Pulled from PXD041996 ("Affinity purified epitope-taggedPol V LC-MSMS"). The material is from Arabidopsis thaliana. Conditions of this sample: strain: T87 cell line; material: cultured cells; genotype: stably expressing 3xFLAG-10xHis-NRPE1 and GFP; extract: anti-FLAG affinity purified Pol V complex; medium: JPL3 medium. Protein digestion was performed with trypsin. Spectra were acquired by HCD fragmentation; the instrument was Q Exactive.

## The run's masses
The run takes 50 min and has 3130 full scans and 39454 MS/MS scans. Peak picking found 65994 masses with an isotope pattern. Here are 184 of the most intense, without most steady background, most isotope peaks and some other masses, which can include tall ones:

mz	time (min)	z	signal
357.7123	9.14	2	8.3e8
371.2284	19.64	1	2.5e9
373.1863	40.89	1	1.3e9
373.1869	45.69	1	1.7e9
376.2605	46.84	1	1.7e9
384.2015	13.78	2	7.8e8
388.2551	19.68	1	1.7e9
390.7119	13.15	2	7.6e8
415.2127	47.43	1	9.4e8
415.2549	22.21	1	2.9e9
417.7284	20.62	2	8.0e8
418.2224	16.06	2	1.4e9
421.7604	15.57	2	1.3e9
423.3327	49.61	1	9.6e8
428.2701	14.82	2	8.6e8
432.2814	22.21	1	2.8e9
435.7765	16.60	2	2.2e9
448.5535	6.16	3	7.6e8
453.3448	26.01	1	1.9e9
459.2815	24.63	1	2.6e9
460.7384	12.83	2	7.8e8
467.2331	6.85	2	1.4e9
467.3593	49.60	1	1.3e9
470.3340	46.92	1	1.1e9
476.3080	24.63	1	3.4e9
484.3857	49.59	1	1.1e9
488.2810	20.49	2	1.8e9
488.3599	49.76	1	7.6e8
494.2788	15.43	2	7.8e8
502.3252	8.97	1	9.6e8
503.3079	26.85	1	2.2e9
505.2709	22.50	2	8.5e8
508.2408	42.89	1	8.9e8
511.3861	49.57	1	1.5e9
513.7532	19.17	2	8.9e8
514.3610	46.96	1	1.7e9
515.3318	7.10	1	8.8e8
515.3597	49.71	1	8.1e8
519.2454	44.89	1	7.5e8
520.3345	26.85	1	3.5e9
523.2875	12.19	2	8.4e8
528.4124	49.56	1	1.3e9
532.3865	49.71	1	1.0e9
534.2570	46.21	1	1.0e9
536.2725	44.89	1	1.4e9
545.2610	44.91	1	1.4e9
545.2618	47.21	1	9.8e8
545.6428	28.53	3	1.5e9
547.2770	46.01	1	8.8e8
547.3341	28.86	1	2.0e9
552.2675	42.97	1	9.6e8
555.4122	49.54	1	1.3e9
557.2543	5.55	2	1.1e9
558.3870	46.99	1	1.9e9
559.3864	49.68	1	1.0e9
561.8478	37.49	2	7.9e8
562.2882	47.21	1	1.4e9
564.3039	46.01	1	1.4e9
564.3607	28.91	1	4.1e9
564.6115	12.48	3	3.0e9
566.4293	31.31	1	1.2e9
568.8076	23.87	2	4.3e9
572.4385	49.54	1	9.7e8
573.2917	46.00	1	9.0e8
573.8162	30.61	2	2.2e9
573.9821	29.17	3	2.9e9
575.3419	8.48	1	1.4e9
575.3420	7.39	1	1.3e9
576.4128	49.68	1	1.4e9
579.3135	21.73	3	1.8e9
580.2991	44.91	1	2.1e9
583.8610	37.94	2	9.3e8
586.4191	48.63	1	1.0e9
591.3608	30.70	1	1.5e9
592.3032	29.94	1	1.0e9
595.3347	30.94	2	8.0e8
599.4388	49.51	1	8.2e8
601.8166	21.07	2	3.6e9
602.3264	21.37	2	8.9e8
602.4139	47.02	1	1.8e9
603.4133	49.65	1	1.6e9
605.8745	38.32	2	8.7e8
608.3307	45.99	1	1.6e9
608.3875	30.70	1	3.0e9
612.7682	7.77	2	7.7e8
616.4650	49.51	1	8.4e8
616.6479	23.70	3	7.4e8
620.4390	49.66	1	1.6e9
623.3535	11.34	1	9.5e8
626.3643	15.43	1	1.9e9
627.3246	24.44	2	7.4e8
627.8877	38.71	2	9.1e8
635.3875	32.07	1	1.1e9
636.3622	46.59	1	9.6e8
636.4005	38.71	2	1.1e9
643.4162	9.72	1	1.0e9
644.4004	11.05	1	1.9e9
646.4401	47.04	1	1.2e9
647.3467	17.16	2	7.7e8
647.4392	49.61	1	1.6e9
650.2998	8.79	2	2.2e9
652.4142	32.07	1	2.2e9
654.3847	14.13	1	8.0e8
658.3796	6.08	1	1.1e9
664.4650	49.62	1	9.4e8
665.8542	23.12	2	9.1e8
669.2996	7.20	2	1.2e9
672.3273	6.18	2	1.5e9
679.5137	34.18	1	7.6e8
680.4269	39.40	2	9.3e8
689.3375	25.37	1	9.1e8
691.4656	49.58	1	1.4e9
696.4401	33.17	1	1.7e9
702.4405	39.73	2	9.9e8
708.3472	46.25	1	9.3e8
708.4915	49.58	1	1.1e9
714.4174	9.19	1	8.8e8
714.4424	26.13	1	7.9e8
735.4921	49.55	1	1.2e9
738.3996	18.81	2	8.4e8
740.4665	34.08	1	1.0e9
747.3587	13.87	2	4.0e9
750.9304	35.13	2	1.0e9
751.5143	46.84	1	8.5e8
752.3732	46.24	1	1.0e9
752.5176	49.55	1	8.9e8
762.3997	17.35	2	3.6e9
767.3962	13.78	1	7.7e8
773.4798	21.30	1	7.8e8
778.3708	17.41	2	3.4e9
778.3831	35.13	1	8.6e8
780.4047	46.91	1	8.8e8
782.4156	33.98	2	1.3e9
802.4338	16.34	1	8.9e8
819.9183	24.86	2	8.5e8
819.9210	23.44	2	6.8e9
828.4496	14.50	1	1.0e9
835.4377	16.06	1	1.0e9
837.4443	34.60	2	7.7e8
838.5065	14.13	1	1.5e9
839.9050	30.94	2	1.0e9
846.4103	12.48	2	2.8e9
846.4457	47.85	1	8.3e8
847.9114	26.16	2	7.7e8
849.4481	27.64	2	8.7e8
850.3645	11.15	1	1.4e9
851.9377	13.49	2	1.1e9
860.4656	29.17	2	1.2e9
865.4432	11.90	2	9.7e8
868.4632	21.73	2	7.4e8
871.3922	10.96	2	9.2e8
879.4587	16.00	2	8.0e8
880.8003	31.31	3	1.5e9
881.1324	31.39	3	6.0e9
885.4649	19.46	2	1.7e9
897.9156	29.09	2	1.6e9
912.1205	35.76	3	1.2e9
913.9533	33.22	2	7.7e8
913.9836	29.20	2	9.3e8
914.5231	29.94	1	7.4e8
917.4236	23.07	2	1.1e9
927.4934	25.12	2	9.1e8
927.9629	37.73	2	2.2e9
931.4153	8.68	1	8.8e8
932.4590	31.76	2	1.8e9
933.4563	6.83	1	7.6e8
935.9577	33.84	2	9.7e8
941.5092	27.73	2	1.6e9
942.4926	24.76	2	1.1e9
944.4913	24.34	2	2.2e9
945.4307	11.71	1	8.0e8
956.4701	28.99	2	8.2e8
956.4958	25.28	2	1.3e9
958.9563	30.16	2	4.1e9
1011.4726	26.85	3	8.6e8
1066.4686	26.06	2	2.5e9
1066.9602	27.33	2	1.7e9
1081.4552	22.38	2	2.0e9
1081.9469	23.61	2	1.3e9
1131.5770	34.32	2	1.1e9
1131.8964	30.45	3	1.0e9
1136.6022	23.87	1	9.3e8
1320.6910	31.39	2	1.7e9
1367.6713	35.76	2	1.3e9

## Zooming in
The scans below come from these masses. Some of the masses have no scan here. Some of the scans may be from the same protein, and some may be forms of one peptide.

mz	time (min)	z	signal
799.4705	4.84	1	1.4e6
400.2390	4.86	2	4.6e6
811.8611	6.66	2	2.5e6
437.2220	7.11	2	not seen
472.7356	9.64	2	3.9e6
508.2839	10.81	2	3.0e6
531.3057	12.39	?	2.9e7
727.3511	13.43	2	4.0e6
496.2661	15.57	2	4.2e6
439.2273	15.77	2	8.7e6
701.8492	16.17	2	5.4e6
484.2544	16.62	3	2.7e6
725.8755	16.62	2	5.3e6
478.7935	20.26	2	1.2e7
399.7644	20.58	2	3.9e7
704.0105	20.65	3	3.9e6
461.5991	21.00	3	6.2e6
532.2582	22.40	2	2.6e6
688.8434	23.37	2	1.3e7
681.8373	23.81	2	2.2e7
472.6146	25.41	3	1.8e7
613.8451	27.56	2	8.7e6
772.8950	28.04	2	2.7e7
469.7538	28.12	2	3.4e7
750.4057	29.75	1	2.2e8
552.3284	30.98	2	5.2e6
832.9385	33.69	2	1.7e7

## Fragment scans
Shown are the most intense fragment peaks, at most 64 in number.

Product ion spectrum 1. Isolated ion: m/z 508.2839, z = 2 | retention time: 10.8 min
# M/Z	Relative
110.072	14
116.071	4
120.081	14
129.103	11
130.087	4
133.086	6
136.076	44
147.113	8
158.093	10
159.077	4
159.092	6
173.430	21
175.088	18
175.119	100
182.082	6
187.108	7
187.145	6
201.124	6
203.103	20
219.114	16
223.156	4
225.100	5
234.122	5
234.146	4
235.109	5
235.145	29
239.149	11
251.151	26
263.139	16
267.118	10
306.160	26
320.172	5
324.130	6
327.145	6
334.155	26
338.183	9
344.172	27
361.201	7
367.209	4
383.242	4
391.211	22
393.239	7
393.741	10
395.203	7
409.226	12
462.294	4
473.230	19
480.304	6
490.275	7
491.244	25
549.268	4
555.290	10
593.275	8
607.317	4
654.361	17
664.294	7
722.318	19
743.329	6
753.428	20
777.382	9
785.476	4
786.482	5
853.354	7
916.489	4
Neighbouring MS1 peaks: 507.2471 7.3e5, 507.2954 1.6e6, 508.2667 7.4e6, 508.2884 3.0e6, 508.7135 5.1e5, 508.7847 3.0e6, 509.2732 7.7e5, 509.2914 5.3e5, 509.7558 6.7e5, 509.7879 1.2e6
Explained peaks: {"y1": 147.113, "y3": 383.242, "y5": 555.290, "y6": 654.361, "y7": 753.428, "y8": 916.489, "b2": 263.139, "y1-H2O": 129.103, "y1-NH3": 130.087, "a2": 235.145, "imm(H)": 110.072, "imm(Y)": 136.076}
Top candidate: VYVVGDHVK (near certain)
Protein: Inositol-tetrakisphosphate 1-kinase 1 (ITPK1, Q9SBA5)

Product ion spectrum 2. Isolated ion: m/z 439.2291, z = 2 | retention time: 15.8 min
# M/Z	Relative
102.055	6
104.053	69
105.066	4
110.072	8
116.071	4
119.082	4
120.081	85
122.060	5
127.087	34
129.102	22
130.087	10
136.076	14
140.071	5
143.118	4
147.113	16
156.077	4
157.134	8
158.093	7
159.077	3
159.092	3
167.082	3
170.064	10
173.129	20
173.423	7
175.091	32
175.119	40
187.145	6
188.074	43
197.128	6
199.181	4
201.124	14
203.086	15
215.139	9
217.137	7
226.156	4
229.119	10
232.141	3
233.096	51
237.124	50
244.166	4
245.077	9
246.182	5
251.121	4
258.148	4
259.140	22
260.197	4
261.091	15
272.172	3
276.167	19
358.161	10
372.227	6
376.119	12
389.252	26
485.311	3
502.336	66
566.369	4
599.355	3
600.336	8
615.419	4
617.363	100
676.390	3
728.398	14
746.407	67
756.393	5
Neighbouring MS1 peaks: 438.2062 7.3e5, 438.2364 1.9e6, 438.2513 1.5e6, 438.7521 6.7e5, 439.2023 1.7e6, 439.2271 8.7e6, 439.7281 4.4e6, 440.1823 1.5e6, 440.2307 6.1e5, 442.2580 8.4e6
Explained peaks: {"y1": 175.119, "y2": 276.167, "y3": 389.252, "y4": 502.336, "y5": 617.363, "y6": 746.407, "b2": 261.091, "b3": 376.119, "y1-NH3": 158.093, "y2-NH3": 259.140, "y3-NH3": 372.227, "y4-NH3": 485.311, "y5-H2O": 599.355, "y5-NH3": 600.336, "y6-H2O": 728.398, "a2": 233.096, "internal IT-CO": 187.145, "internal IT-H2O": 197.128, "internal DL-CO": 201.124, "internal IT": 215.139, "internal DL": 229.119, "internal ED": 245.077, "internal EDL": 358.161, "imm(E)": 102.055, "imm(M)": 104.053}
Top candidate: MEDLITR (near certain)
Protein: Cullin-1 (AT9943_LOCUS14653, A0A7G2EVP4)

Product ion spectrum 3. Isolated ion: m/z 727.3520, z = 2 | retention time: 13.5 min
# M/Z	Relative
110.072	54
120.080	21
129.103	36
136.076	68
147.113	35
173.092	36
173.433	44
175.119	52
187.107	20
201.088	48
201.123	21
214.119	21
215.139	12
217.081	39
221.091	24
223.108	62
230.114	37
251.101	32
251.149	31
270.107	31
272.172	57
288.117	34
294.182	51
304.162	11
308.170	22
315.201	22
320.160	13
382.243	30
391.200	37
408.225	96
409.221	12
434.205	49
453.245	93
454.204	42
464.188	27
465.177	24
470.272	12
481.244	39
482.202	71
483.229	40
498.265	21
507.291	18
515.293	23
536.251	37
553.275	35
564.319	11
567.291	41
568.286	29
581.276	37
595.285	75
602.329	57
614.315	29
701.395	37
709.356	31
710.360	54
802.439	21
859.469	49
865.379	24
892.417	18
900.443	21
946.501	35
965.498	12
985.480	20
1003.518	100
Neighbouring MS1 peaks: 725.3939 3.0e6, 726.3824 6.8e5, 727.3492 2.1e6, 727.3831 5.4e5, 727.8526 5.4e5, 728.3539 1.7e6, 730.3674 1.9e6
Explained peaks: {"y1": 175.119, "y2": 272.172, "y5": 515.293, "y6": 602.329, "y7": 701.395, "y8": 802.439, "y9": 859.469, "y10": 946.501, "y11": 1003.518, "b2": 201.088, "b3": 288.117, "y5-NH3": 498.265, "b3-H2O": 270.107, "a2": 173.092, "imm(Y)": 136.076}
Top candidate: AESYGSGTVSSGVPR (near certain)
Protein: Hypoxanthine phosphoribosyltransferase (HGPT, F4IA25)

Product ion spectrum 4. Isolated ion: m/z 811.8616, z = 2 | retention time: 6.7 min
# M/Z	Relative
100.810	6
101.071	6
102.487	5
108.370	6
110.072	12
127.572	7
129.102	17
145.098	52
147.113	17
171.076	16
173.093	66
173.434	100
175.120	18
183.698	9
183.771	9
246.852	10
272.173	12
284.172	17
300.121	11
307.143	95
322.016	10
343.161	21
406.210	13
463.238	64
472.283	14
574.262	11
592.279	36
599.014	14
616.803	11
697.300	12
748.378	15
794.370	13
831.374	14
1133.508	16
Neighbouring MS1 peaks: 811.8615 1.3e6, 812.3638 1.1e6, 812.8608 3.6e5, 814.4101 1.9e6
Explained peaks: {"y1": 147.113, "y2": 307.143, "y3": 406.210, "y4": 463.238, "y5": 592.279, "y10": 1133.508, "b2": 173.093, "y1-H2O": 129.102, "y5-H2O": 574.262, "y7-NH3": 831.374, "b4-H2O": 343.161, "a2": 145.098, "imm(Q)": 101.071}
Top candidate: TASTEGNNQQEGVC[Carbamidomethyl]K (near certain)
Protein: tRNA (adenine(58)-N(1))-methyltransferase non-catalytic subunit TRM6 (AXX17_At2g43340, A0A178VXI6)

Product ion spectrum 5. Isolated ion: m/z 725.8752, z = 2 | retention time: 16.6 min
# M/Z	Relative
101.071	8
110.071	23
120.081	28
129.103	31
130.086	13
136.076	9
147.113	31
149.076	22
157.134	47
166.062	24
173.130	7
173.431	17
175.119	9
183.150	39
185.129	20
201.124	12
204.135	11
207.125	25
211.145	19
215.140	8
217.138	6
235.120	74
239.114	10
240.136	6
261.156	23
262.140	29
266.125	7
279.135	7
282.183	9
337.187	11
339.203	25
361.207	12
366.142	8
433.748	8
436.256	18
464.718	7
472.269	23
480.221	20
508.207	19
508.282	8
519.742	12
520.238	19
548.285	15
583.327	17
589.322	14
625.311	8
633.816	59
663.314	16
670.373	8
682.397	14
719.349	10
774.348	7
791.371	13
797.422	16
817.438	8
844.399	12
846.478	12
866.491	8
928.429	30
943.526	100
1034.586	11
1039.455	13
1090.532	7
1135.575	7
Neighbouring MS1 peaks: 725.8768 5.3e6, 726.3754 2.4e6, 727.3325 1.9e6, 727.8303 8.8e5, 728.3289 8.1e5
Explained peaks: {"y1": 147.113, "y2": 262.140, "y3": 361.207, "y4": 508.282, "y8": 846.478, "y9": 943.526, "y9²⁺": 472.269, "y11²⁺": 589.322, "b5": 508.207, "b9": 844.399, "b11": 1090.532, "y1-H2O": 129.103, "y1-NH3": 130.086, "a5": 480.221, "internal PAA": 240.136, "internal PPAA": 337.187, "internal PAAV": 339.203, "internal PPAAV": 436.256, "internal PPAAVF": 583.327, "imm(H)": 110.071, "imm(F)": 120.081}
Top candidate: ASDPHPPAAVFVDK (near certain)
Protein: Succinate--CoA ligase [ADP-forming] subunit alpha-1, mitochondrial (At5g08300, P68209)

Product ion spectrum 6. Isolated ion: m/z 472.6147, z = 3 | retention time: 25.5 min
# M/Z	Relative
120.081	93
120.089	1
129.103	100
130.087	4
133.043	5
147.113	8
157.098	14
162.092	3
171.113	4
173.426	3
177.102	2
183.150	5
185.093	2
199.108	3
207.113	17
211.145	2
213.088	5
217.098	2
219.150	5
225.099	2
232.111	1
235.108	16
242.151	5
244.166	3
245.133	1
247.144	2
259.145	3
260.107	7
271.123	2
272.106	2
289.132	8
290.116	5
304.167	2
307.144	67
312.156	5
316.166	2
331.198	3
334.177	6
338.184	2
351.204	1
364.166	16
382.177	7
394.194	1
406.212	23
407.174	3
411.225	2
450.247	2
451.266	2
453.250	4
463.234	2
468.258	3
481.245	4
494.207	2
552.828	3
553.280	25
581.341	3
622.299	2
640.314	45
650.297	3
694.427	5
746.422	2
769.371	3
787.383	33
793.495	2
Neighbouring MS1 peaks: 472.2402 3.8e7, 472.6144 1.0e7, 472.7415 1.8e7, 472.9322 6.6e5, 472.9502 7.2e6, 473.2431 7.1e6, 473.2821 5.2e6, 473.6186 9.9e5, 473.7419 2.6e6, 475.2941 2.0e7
Explained peaks: {"y1": 147.113, "y2": 244.166, "y3": 331.198, "y4": 468.258, "y5": 581.341, "y6": 694.427, "y7": 793.495, "y10²⁺": 552.828, "b2": 199.108, "y1-H2O": 129.103, "y1-NH3": 130.087, "y3-H2O²⁺": 157.098, "y4-H2O": 450.247, "a2": 171.113}
Top candidate: TPLPDVVIIHSPK (very likely)
Protein: Small ribosomal subunit protein uS3y (RPS3B, Q9M339)
Probably co-isolated: GVFSFVC[Carbamidomethyl]K, 2+, precursor 472.24. Ions: b3 304.167, y2 307.144, y3 406.212, y4 553.280, y5 640.314, y6 787.383

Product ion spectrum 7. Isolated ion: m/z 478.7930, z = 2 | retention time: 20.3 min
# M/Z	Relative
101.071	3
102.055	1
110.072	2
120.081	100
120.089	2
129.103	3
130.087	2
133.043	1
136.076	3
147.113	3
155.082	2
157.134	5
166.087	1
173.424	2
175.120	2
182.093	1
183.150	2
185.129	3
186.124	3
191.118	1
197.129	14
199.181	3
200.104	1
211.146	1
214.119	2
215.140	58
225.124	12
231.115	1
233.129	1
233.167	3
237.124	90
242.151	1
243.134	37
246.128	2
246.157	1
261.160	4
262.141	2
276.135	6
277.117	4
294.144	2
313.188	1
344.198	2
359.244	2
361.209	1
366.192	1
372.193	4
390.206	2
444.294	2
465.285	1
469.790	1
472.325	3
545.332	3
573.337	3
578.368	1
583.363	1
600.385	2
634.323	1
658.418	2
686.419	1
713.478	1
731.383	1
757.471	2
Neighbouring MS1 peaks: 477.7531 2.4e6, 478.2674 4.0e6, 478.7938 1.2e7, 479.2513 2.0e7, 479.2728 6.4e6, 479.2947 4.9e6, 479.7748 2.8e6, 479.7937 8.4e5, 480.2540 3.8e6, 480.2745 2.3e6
Explained peaks: {"y1": 147.113, "y2": 262.141, "y3": 361.209, "y5": 545.332, "y6": 658.418, "b2": 200.104, "y1-H2O": 129.103, "y1-NH3": 130.087, "b2-H2O": 182.093, "b5-H2O": 465.285, "b6-H2O": 578.368, "a1": 101.071, "parent-H2O²⁺": 469.790}
Top candidate: QAVIALVDK (very likely)
Protein: Cullin-1 (AT9943_LOCUS14653, A0A7G2EVP4)

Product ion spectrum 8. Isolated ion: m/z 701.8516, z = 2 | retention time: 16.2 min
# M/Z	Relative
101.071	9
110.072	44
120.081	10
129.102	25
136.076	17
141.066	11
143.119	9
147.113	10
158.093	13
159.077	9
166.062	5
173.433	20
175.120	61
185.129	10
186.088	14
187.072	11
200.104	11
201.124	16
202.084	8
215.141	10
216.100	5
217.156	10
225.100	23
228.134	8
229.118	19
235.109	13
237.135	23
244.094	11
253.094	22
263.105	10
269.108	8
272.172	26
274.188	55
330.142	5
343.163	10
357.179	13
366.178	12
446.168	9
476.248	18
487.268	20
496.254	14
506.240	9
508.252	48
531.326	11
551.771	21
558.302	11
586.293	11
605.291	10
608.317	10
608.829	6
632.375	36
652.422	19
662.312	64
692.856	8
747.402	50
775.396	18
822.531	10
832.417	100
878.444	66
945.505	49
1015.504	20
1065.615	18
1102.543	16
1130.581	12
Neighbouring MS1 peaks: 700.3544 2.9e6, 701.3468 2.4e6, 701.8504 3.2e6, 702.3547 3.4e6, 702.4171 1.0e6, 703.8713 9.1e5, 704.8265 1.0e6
Explained peaks: {"y1": 175.120, "y4": 476.248, "y5": 605.291, "y6": 662.312, "y7": 775.396, "y8": 832.417, "y9": 945.505, "y11": 1130.581, "b2": 159.077, "b4": 330.142, "y1-NH3": 158.093, "b2-H2O": 141.066, "internal GIG": 228.134, "internal GIGE": 357.179, "imm(Q)": 101.071}
Top candidate: GTNGQLGIGESVDR (near certain)
Protein: Ultraviolet-B receptor UVR8 (UVR8, Q9FN03)

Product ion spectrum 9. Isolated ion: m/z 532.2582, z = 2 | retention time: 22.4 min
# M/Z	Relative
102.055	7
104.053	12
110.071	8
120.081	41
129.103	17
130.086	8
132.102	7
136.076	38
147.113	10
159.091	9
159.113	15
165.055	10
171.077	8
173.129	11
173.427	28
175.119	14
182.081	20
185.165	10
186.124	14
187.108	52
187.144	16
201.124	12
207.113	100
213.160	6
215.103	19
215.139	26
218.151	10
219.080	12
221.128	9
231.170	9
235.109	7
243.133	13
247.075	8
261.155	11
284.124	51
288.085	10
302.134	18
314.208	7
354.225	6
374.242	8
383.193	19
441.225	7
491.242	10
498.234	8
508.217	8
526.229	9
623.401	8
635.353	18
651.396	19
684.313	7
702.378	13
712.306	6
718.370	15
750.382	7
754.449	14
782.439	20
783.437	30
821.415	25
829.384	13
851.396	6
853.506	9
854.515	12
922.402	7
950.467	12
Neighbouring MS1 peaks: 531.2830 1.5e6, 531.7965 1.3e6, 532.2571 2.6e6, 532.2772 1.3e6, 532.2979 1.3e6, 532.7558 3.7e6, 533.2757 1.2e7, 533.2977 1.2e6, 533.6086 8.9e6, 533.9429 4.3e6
Explained peaks: {"y1": 175.119, "y4": 491.242, "y6": 718.370, "b2": 247.075, "a2": 219.080, "imm(M)": 104.053}
Top candidate: DMVNIMQGR (very likely)
Protein: Ubiquitin-like domain-containing protein (Q9FH07)

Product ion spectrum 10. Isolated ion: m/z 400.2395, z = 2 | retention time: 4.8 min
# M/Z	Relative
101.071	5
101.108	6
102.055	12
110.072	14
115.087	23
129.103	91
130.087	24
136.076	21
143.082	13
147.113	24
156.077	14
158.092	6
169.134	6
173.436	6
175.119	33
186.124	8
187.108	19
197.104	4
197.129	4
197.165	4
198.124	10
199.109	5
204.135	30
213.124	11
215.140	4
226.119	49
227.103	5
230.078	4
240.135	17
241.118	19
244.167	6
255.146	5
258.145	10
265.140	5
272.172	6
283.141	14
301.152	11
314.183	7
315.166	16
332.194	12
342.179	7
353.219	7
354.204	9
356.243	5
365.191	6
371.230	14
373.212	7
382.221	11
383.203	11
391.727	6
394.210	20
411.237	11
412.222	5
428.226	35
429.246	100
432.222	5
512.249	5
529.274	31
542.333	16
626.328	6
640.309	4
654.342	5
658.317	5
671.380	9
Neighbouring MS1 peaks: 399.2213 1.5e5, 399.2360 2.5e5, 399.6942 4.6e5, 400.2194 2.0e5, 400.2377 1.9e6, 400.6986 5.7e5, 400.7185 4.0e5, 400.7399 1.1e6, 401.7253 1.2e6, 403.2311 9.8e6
Explained peaks: {"y1": 147.113, "y2": 204.135, "y3": 332.194, "y4": 429.246, "y5": 542.333, "y6": 671.380, "b2": 258.145, "b3": 371.230, "y1-H2O": 129.103, "y1-NH3": 130.087, "y2-H2O": 186.124, "y2-NH3": 187.108, "y3-H2O": 314.183, "y3-NH3": 315.166, "y4-H2O": 411.237, "y4-NH3": 412.222, "y6-NH3": 654.342, "b2-H2O": 240.135, "b2-NH3": 241.118, "b3-H2O": 353.219, "b3-NH3": 354.204, "a1": 101.108, "parent-NH3²⁺": 391.727, "internal PQG": 283.141, "imm(Q)": 101.071, "imm(E)": 102.055}
Top candidate: KEIPQGK (near certain)
Protein: Large ribosomal subunit protein eL6y (RPL6B, Q9C9C6)

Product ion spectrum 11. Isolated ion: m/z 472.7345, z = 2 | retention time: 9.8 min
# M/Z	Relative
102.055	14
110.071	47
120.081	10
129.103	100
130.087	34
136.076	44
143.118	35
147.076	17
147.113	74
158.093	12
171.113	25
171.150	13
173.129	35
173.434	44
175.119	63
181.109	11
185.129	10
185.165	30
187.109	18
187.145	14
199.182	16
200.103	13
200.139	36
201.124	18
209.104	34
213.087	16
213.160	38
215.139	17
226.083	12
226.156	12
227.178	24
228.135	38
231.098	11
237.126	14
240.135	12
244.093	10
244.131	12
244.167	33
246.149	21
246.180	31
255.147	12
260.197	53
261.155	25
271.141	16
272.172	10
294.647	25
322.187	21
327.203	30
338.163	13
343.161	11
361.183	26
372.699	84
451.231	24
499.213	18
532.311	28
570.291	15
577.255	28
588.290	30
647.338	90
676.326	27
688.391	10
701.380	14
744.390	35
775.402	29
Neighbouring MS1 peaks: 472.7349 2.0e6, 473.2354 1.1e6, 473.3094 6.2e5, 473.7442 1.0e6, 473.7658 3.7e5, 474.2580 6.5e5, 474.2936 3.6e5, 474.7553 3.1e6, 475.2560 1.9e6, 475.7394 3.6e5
Explained peaks: {"y1": 175.119, "y2": 322.187, "y3": 451.231, "y4": 588.290, "y4²⁺": 294.647, "y5": 701.380, "b2": 244.093, "y1-NH3": 158.093, "b2-H2O": 226.083, "a1": 102.055, "imm(H)": 110.071, "imm(F)": 120.081}
Top candidate: ENLHEFR (very likely)
Protein: Inositol-tetrakisphosphate 1-kinase 1 (ITPK1, Q9SBA5)

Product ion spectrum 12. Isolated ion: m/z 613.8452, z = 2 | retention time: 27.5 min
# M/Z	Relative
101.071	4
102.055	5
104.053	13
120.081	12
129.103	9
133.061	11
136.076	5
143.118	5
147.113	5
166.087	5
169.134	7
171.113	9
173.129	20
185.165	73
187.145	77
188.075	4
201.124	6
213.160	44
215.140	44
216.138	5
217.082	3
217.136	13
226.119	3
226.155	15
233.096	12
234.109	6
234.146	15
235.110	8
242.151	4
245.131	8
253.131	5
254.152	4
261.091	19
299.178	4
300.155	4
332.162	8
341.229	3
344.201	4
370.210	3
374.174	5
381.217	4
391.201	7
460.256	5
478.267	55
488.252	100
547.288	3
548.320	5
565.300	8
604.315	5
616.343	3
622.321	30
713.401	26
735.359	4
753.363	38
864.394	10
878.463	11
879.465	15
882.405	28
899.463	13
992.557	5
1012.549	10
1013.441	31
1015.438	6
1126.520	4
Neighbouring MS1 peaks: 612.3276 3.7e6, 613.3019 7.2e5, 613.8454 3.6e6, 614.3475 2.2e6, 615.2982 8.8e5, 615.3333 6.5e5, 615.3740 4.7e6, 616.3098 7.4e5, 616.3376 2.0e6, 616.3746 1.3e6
Explained peaks: {"y1": 166.087, "y3": 391.201, "y4": 488.252, "y5": 616.343, "y6": 713.401, "y8": 899.463, "y9": 1012.549, "b2": 215.140, "y3-NH3": 374.174, "a2": 187.145, "internal LGE": 300.155, "internal PKPPQ": 548.320, "imm(Q)": 101.071, "imm(E)": 102.055, "imm(F)": 120.081}
Top candidate: TLLGEPKPPQF (near certain)
Protein: Cullin-1 (AT9943_LOCUS14653, A0A7G2EVP4)

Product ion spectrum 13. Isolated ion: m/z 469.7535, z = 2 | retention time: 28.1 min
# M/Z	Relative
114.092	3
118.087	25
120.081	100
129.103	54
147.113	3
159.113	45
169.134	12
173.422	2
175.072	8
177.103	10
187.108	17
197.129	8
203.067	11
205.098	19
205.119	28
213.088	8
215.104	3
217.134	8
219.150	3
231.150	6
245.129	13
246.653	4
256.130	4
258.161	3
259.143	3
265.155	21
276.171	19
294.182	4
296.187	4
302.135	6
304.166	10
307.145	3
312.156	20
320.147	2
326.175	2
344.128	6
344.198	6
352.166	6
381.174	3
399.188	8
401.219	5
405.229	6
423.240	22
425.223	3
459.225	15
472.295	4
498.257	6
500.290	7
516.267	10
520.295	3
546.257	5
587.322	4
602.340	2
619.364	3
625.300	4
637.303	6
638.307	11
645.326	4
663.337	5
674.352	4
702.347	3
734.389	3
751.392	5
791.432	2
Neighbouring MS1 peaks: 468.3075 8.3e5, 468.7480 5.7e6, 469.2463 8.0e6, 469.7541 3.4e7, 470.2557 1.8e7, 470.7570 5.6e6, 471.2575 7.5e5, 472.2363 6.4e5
Explained peaks: {"y1": 118.087, "y2": 205.119, "y3": 320.147, "y5": 516.267, "y6": 663.337, "y7": 791.432, "b2": 276.171, "b3": 423.240, "b4": 520.295, "b5": 619.364, "b6": 734.389, "y2-H2O": 187.108, "y3-H2O": 302.135, "y5-H2O": 498.257, "y6-H2O": 645.326, "b2-H2O": 258.161, "b2-NH3": 259.143, "b3-H2O": 405.229, "b5-NH3": 602.340, "internal PV-CO": 169.134, "internal DS-CO": 175.072, "internal PV": 197.129, "internal DS": 203.067, "internal VD": 215.104, "internal FP-CO": 217.134, "internal FP": 245.129, "internal PVD": 312.156, "internal FPV": 344.198, "internal PVDS": 399.188, "internal FPVD": 459.225, "internal KFPV": 472.295, "imm(F)": 120.081}
Top candidate: FKFPVDSV (near certain)
Protein: Small ribosomal subunit protein uS3y (RPS3B, Q9M339) (or a close relative)

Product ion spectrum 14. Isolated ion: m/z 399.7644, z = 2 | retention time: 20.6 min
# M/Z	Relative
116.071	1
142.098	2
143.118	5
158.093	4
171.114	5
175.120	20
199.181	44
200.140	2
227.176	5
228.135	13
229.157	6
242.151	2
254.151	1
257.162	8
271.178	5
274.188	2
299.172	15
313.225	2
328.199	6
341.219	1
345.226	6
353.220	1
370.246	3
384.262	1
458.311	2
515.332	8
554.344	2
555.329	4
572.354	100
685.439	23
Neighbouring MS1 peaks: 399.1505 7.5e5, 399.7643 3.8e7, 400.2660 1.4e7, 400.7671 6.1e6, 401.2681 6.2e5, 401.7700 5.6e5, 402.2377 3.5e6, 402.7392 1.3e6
Explained peaks: {"y1": 175.120, "y2": 274.188, "y3": 345.226, "y4": 458.311, "y5": 515.332, "y6": 572.354, "y7": 685.439, "b2": 227.176, "b4": 341.219, "y1-NH3": 158.093, "y2-NH3": 257.162, "y3-NH3": 328.199, "y6-NH3": 555.329, "a2": 199.181, "a4": 313.225, "internal LG-CO": 143.118, "internal LG": 171.114, "internal LGG": 228.135, "internal GLA": 242.151, "internal GGLA": 299.172}
Top candidate: LLGGLAVR (near certain)
Protein: Small ribosomal subunit protein uS3y (RPS3B, Q9M339) (or a close relative)

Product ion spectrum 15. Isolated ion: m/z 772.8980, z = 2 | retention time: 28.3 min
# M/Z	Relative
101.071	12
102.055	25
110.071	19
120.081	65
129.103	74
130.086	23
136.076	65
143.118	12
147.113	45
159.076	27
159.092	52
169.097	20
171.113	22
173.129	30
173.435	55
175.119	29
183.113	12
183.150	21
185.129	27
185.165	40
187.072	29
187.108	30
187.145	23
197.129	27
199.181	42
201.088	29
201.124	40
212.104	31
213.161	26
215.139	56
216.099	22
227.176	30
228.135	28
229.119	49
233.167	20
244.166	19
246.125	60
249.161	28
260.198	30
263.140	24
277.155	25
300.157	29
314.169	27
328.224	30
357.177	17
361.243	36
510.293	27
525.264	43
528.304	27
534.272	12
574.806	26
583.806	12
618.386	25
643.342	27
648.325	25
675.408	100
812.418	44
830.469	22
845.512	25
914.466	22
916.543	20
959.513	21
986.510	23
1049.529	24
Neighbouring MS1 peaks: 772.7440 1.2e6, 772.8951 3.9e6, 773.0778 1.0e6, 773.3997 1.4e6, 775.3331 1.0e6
Explained peaks: {"y1": 147.113, "y2": 260.198, "y8": 830.469, "y9": 959.513, "b2": 187.072, "b3": 300.157, "b4": 357.177, "y1-H2O": 129.103, "y1-NH3": 130.086, "a2": 159.076, "imm(E)": 102.055}
Top candidate: GEIGGTAEEDAAALIK (very likely)
Protein: Succinate--CoA ligase [ADP-forming] subunit alpha-1, mitochondrial (At5g08300, P68209) (or a close relative)

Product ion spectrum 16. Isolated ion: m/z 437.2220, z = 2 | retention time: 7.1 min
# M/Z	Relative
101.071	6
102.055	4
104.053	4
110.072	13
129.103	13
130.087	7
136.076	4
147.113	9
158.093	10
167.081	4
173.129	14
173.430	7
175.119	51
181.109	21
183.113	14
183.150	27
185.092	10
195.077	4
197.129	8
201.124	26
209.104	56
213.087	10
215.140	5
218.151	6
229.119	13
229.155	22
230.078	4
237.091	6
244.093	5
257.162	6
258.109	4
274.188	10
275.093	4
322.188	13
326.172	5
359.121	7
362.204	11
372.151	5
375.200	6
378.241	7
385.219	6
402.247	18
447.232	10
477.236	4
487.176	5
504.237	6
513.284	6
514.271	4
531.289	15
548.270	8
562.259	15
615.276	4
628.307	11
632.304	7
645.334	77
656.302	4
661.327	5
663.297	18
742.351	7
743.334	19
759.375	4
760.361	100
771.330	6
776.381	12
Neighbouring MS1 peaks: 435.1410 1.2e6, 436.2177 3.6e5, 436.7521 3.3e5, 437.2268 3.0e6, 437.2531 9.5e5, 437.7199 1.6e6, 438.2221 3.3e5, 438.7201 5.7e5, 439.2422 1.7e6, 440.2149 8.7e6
Explained peaks: {"y1": 147.113, "y2": 218.151, "y4": 362.204, "y5": 477.236, "y6": 548.270, "y7": 663.297, "y8": 776.381, "b3": 326.172, "y1-H2O": 129.103, "y1-NH3": 130.087, "y2-NH3": 201.124, "a2": 183.150}
Top candidate: PLDADGSAK (near certain)
Protein: Inositol-tetrakisphosphate 1-kinase 1 (ITPK1, Q9SBA5)

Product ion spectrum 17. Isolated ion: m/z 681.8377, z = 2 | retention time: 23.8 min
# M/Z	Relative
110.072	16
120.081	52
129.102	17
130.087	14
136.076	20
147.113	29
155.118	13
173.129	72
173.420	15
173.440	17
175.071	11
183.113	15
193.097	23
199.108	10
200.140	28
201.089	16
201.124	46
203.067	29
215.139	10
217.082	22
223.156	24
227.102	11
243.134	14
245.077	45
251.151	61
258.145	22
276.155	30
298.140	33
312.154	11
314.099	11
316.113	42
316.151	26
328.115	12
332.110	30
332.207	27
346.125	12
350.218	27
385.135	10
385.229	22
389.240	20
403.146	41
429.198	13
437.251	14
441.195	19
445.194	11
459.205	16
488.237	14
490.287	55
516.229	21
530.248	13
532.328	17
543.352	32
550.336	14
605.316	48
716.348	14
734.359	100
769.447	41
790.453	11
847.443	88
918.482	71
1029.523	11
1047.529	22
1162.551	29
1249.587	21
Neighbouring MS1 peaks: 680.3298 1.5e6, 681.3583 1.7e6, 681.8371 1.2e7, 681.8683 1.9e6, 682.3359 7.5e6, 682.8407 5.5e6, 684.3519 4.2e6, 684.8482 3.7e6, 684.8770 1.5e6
Explained peaks: {"y1": 147.113, "y2": 276.155, "y3": 389.240, "y4": 490.287, "y5": 605.316, "y6": 734.359, "y7": 847.443, "y8": 918.482, "y9": 1047.529, "y10": 1162.551, "y11": 1249.587, "b2": 201.124, "b3": 316.151, "b4": 445.194, "b5": 516.229, "y1-H2O": 129.102, "y1-NH3": 130.087, "y2-H2O": 258.145, "y6-H2O": 716.348, "b2-H2O": 183.113, "b3-H2O": 298.140, "a2": 173.129, "a5": 488.237, "internal SD-CO": 175.071, "internal EA": 201.089, "internal SD": 203.067, "internal TL": 215.139, "internal DT": 217.082, "internal IE": 243.134, "internal DE": 245.077, "internal SDE-H2O": 314.099, "internal DEA": 316.113, "internal EDT-H2O": 328.115, "internal SDE": 332.110, "internal EDT": 346.125, "internal SDEA": 403.146, "internal DEAI": 429.198}
Top candidate: LSDEAIEDTLEK (near certain)
Protein: Cullin-1 (AT9943_LOCUS14653, A0A7G2EVP4)

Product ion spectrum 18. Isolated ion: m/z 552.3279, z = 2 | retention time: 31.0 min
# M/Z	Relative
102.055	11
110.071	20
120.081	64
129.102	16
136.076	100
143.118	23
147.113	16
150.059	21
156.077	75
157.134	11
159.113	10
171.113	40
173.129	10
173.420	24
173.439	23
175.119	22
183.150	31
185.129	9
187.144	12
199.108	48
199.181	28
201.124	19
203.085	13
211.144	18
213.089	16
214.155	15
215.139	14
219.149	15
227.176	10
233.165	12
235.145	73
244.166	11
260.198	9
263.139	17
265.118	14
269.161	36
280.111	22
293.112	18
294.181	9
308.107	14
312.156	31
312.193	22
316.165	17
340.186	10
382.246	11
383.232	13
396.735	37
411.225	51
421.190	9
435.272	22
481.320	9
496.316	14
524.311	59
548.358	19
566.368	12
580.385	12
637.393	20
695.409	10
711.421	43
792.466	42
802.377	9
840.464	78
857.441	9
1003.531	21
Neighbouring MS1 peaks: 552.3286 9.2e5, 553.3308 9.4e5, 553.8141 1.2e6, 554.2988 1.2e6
Against scan 6, this peptide measures about 312.18 Da lighter. Recurring here: that scan's b2. Shifted by that mass, divided by the ion's charge: that scan's y4 to 156.077 (y1 here), y5 to 269.161 (y2 here), y6 to 382.246 (y3 here), y7 to 481.320 (y4 here), y10²⁺ to 396.735 (y7²⁺ here).
Explained peaks: {"y1": 156.077, "y2": 269.161, "y3": 382.246, "y4": 481.320, "y5": 580.385, "y6": 695.409, "y7": 792.466, "y7²⁺": 396.735, "b2": 199.108, "b3": 312.193, "b3-H2O": 294.181, "a2": 171.113, "internal PDV": 312.156, "internal PDVV": 411.225, "internal PDVVI": 524.311, "internal PDVVII": 637.393, "imm(H)": 110.071}
Top candidate: TPLPDVVIIH (near certain)
Protein: Small ribosomal subunit protein uS3y (RPS3B, Q9M339) (or a close relative)

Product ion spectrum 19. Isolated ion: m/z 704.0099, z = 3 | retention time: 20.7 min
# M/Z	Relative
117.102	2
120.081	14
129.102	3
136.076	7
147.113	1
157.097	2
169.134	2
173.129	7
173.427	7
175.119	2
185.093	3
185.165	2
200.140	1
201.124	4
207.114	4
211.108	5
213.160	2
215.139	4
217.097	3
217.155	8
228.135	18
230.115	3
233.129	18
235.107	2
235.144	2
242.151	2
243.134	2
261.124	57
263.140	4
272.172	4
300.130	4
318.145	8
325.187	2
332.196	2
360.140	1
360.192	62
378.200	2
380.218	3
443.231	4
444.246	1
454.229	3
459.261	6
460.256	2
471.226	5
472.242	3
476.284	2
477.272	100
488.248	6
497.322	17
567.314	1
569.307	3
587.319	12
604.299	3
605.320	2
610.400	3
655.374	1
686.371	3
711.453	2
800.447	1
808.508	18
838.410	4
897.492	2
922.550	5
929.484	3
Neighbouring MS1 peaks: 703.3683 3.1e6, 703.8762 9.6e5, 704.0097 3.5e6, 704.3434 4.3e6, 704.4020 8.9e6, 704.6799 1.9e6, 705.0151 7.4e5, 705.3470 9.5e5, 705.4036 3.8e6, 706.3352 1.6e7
Explained peaks: {"y1": 175.119, "y2": 272.172, "y4": 497.322, "y5": 610.400, "y6": 711.453, "y7": 808.508, "y8": 922.550, "y15²⁺": 838.410, "b2": 235.107, "b2-H2O": 217.097, "b3-H2O": 318.145, "a2": 207.114, "imm(F)": 120.081, "imm(Y)": 136.076}
Top candidate: FSTVGSDSDEYNPTLPKPR (near certain)
Protein: D-3-phosphoglycerate dehydrogenase 2, chloroplastic (PGDH2, O04130)

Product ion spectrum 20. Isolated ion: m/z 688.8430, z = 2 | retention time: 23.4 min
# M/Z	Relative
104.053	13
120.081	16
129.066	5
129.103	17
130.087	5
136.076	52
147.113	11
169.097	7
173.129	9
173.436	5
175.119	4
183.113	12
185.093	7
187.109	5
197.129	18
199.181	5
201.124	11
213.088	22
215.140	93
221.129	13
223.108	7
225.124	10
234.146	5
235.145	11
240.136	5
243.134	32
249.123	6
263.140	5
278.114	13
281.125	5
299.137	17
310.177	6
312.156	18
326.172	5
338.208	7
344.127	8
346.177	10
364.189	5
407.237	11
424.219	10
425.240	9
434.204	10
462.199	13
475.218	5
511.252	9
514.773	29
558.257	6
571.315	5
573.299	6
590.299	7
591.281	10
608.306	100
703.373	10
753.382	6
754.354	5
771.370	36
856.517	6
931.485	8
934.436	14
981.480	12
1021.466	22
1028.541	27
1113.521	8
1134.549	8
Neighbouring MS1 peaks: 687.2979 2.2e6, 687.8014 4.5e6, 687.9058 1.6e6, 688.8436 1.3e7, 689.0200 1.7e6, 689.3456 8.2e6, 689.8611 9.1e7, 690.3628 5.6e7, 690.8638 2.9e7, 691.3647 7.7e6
Explained peaks: {"y1": 147.113, "y2": 310.177, "y3": 424.219, "y4": 511.252, "y5": 608.306, "y6": 771.370, "y7": 934.436, "y8": 1021.466, "y9": 1134.549, "b2": 243.134, "y1-H2O": 129.103, "y1-NH3": 130.087, "y5-H2O": 590.299, "y5-NH3": 591.281, "b2-H2O": 225.124, "b3-H2O": 338.208, "b4-H2O": 425.240, "a2": 215.140, "internal LS-CO": 173.129, "internal LS-H2O": 183.113, "internal PS": 185.093, "internal LS": 201.124, "internal NY": 278.114, "internal PSN-H2O": 281.125, "internal PSN": 299.137, "internal LSY-H2O": 346.177, "internal LSY": 364.189, "internal YPSN": 462.199, "imm(Y)": 136.076}
Top candidate: EILSYYPSNYK (near certain)
Protein: Cullin-1 (AT9943_LOCUS14653, A0A7G2EVP4)

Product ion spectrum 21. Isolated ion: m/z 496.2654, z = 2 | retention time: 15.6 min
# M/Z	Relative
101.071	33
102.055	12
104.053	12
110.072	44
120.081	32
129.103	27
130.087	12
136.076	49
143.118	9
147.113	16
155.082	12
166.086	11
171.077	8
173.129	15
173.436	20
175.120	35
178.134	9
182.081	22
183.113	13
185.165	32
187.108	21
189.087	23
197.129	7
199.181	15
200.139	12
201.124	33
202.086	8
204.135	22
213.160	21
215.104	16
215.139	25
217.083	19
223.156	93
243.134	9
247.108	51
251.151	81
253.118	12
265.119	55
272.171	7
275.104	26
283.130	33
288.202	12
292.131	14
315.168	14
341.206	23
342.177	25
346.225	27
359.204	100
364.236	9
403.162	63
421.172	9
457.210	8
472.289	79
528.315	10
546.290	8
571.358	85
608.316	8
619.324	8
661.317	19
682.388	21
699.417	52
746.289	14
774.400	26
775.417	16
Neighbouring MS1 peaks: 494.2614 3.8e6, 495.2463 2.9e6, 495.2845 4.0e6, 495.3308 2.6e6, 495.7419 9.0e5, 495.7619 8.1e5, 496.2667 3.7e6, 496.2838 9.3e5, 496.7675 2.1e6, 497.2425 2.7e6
Explained peaks: {"y1": 175.120, "y3": 359.204, "y4": 472.289, "y5": 571.358, "y6": 699.417, "b3": 421.172, "y3-NH3": 342.177, "y6-NH3": 682.388, "y6-H2O²⁺": 341.206, "b2-H2O": 275.104, "b3-H2O": 403.162, "a1": 102.055, "a2": 265.119, "imm(Q)": 101.071, "imm(Y)": 136.076}
Top candidate: EYQVLPSR (near certain)
Protein: tRNA (adenine(58)-N(1))-methyltransferase non-catalytic subunit TRM6 (AXX17_At2g43340, A0A178VXI6)

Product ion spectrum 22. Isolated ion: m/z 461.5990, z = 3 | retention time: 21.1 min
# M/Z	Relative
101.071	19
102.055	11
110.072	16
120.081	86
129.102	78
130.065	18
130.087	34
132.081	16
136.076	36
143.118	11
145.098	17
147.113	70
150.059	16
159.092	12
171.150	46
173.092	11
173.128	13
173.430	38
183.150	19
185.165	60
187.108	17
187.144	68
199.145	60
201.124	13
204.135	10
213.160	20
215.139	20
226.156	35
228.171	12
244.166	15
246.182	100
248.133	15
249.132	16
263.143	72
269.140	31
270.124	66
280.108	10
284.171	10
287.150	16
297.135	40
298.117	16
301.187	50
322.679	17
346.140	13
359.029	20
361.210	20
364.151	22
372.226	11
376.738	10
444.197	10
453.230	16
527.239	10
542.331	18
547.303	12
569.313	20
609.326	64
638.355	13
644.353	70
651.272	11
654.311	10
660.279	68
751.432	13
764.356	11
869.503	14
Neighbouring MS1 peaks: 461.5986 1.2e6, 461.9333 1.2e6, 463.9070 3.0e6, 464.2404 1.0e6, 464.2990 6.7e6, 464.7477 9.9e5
Relative to scan 12, this peptide measures about 156.10 Da heavier. The peaks in common include scan 12's b2. Moved by the same mass: that scan's y3 to 547.303 (y4 here), y4 to 644.353 (y5 here), y6 to 869.503 (y7 here).
Explained peaks: {"y4": 547.303, "y5": 644.353, "y5²⁺": 322.679, "y7": 869.503, "b2": 215.139, "a2": 187.144, "imm(Q)": 101.071, "imm(E)": 102.055, "imm(F)": 120.081}
Top candidate: TLLGEPKPPQFR (very likely)
Protein: Cullin-1 (AT9943_LOCUS14653, A0A7G2EVP4)

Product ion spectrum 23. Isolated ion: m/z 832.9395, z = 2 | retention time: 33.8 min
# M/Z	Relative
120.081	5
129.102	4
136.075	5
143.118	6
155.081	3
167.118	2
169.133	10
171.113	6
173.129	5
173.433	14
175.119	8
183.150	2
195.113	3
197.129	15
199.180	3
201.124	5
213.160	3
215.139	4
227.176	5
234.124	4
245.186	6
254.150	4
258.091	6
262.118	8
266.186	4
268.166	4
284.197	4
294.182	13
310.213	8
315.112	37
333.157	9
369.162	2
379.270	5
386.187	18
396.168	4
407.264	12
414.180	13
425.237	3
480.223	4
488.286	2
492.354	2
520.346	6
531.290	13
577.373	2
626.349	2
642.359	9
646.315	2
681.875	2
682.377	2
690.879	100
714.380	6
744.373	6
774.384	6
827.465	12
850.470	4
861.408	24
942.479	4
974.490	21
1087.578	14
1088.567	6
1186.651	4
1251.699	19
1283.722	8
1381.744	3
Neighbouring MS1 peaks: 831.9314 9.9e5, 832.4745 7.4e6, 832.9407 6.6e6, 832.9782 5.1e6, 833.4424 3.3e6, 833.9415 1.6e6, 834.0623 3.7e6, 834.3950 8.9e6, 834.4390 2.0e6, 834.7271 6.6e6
Explained peaks: {"y1": 175.119, "y4": 488.286, "y6": 714.380, "y7": 827.465, "y8": 942.479, "y11": 1251.699, "y11²⁺": 626.349, "b2": 258.091, "b3": 315.112, "b4": 414.180, "b4-H2O": 396.168, "a4": 386.187, "internal PGV": 254.150, "internal PVI": 310.213, "internal PVID": 425.237}
Top candidate: C[Carbamidomethyl]PGVPVIDLPEAIER (near certain)
Protein: Inositol-tetrakisphosphate 1-kinase 1 (ITPK1, Q9SBA5)

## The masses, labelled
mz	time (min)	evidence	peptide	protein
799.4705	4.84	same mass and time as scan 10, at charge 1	KEIPQGK	RPL6B
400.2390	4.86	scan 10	KEIPQGK	RPL6B
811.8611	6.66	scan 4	TASTEGNNQQEGVC[Carbamidomethyl]K	tRNA (adenine(58)-N(1))-methyltransferase non-catalytic subunit TRM6 (A0A178VXI6)
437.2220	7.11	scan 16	PLDADGSAK	ITPK1
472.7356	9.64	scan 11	ENLHEFR	ITPK1
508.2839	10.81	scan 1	VYVVGDHVK	ITPK1
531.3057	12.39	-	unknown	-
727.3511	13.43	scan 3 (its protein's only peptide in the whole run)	AESYGSGTVSSGVPR	HGPT (rests on one peptide)
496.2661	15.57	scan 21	EYQVLPSR	tRNA (adenine(58)-N(1))-methyltransferase non-catalytic subunit TRM6 (A0A178VXI6)
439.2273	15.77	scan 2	MEDLITR	Cullin-1 (A0A7G2EVP4)
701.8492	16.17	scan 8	GTNGQLGIGESVDR	UVR8
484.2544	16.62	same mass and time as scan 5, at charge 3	ASDPHPPAAVFVDK	At5g08300
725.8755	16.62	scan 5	ASDPHPPAAVFVDK	At5g08300
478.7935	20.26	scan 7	QAVIALVDK	Cullin-1 (A0A7G2EVP4)
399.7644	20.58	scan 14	LLGGLAVR	RPS3B (or a close relative)
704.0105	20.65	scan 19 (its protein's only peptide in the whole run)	FSTVGSDSDEYNPTLPKPR	PGDH2 (rests on one peptide)
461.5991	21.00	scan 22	TLLGEPKPPQFR	Cullin-1 (A0A7G2EVP4)
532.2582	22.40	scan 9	DMVNIMQGR	Ubiquitin-like domain-containing protein (Q9FH07)
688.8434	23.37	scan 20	EILSYYPSNYK	Cullin-1 (A0A7G2EVP4)
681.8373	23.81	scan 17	LSDEAIEDTLEK	Cullin-1 (A0A7G2EVP4)
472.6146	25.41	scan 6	TPLPDVVIIHSPK	RPS3B
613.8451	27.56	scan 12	TLLGEPKPPQF	Cullin-1 (A0A7G2EVP4)
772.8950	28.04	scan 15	GEIGGTAEEDAAALIK	At5g08300 (or a close relative)
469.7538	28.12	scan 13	FKFPVDSV	RPS3B (or a close relative)
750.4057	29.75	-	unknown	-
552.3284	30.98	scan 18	TPLPDVVIIH	RPS3B (or a close relative)
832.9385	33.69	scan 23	C[Carbamidomethyl]PGVPVIDLPEAIER	ITPK1

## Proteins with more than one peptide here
- Scans 1, 11, 16 and 23: 4 peptides of Inositol-tetrakisphosphate 1-kinase 1 (ITPK1, Q9SBA5). These scans cover residues 68-74, 77-91, 146-154 and 189-197 of its 319 residues.
- Scans 2, 7, 12, 17, 20 and 22: 6 peptides of Cullin-1 (AT9943_LOCUS14653, A0A7G2EVP4). These scans cover residues 150-158, 404-415, 715-721, 811-821 and 991-1002 of its 1007 residues.
- Scans 4 and 21: 2 peptides of tRNA (adenine(58)-N(1))-methyltransferase non-catalytic subunit TRM6 (AXX17_At2g43340, A0A178VXI6). These scans cover residues 279-293 and 416-423 of its 446 residues.
- Scans 5 and 15: 2 peptides of Succinate--CoA ligase [ADP-forming] subunit alpha-1, mitochondrial (At5g08300, P68209). These scans cover residues 43-56 and 258-273 of its 347 residues. 1 of the peptides could also come from a close relative.
- Scans 6, 13, 14 and 18: 4 peptides of Small ribosomal subunit protein uS3y (RPS3B, Q9M339). These scans cover residues 77-84, 109-116 and 202-214 of its 249 residues. 3 of the peptides could also come from a close relative.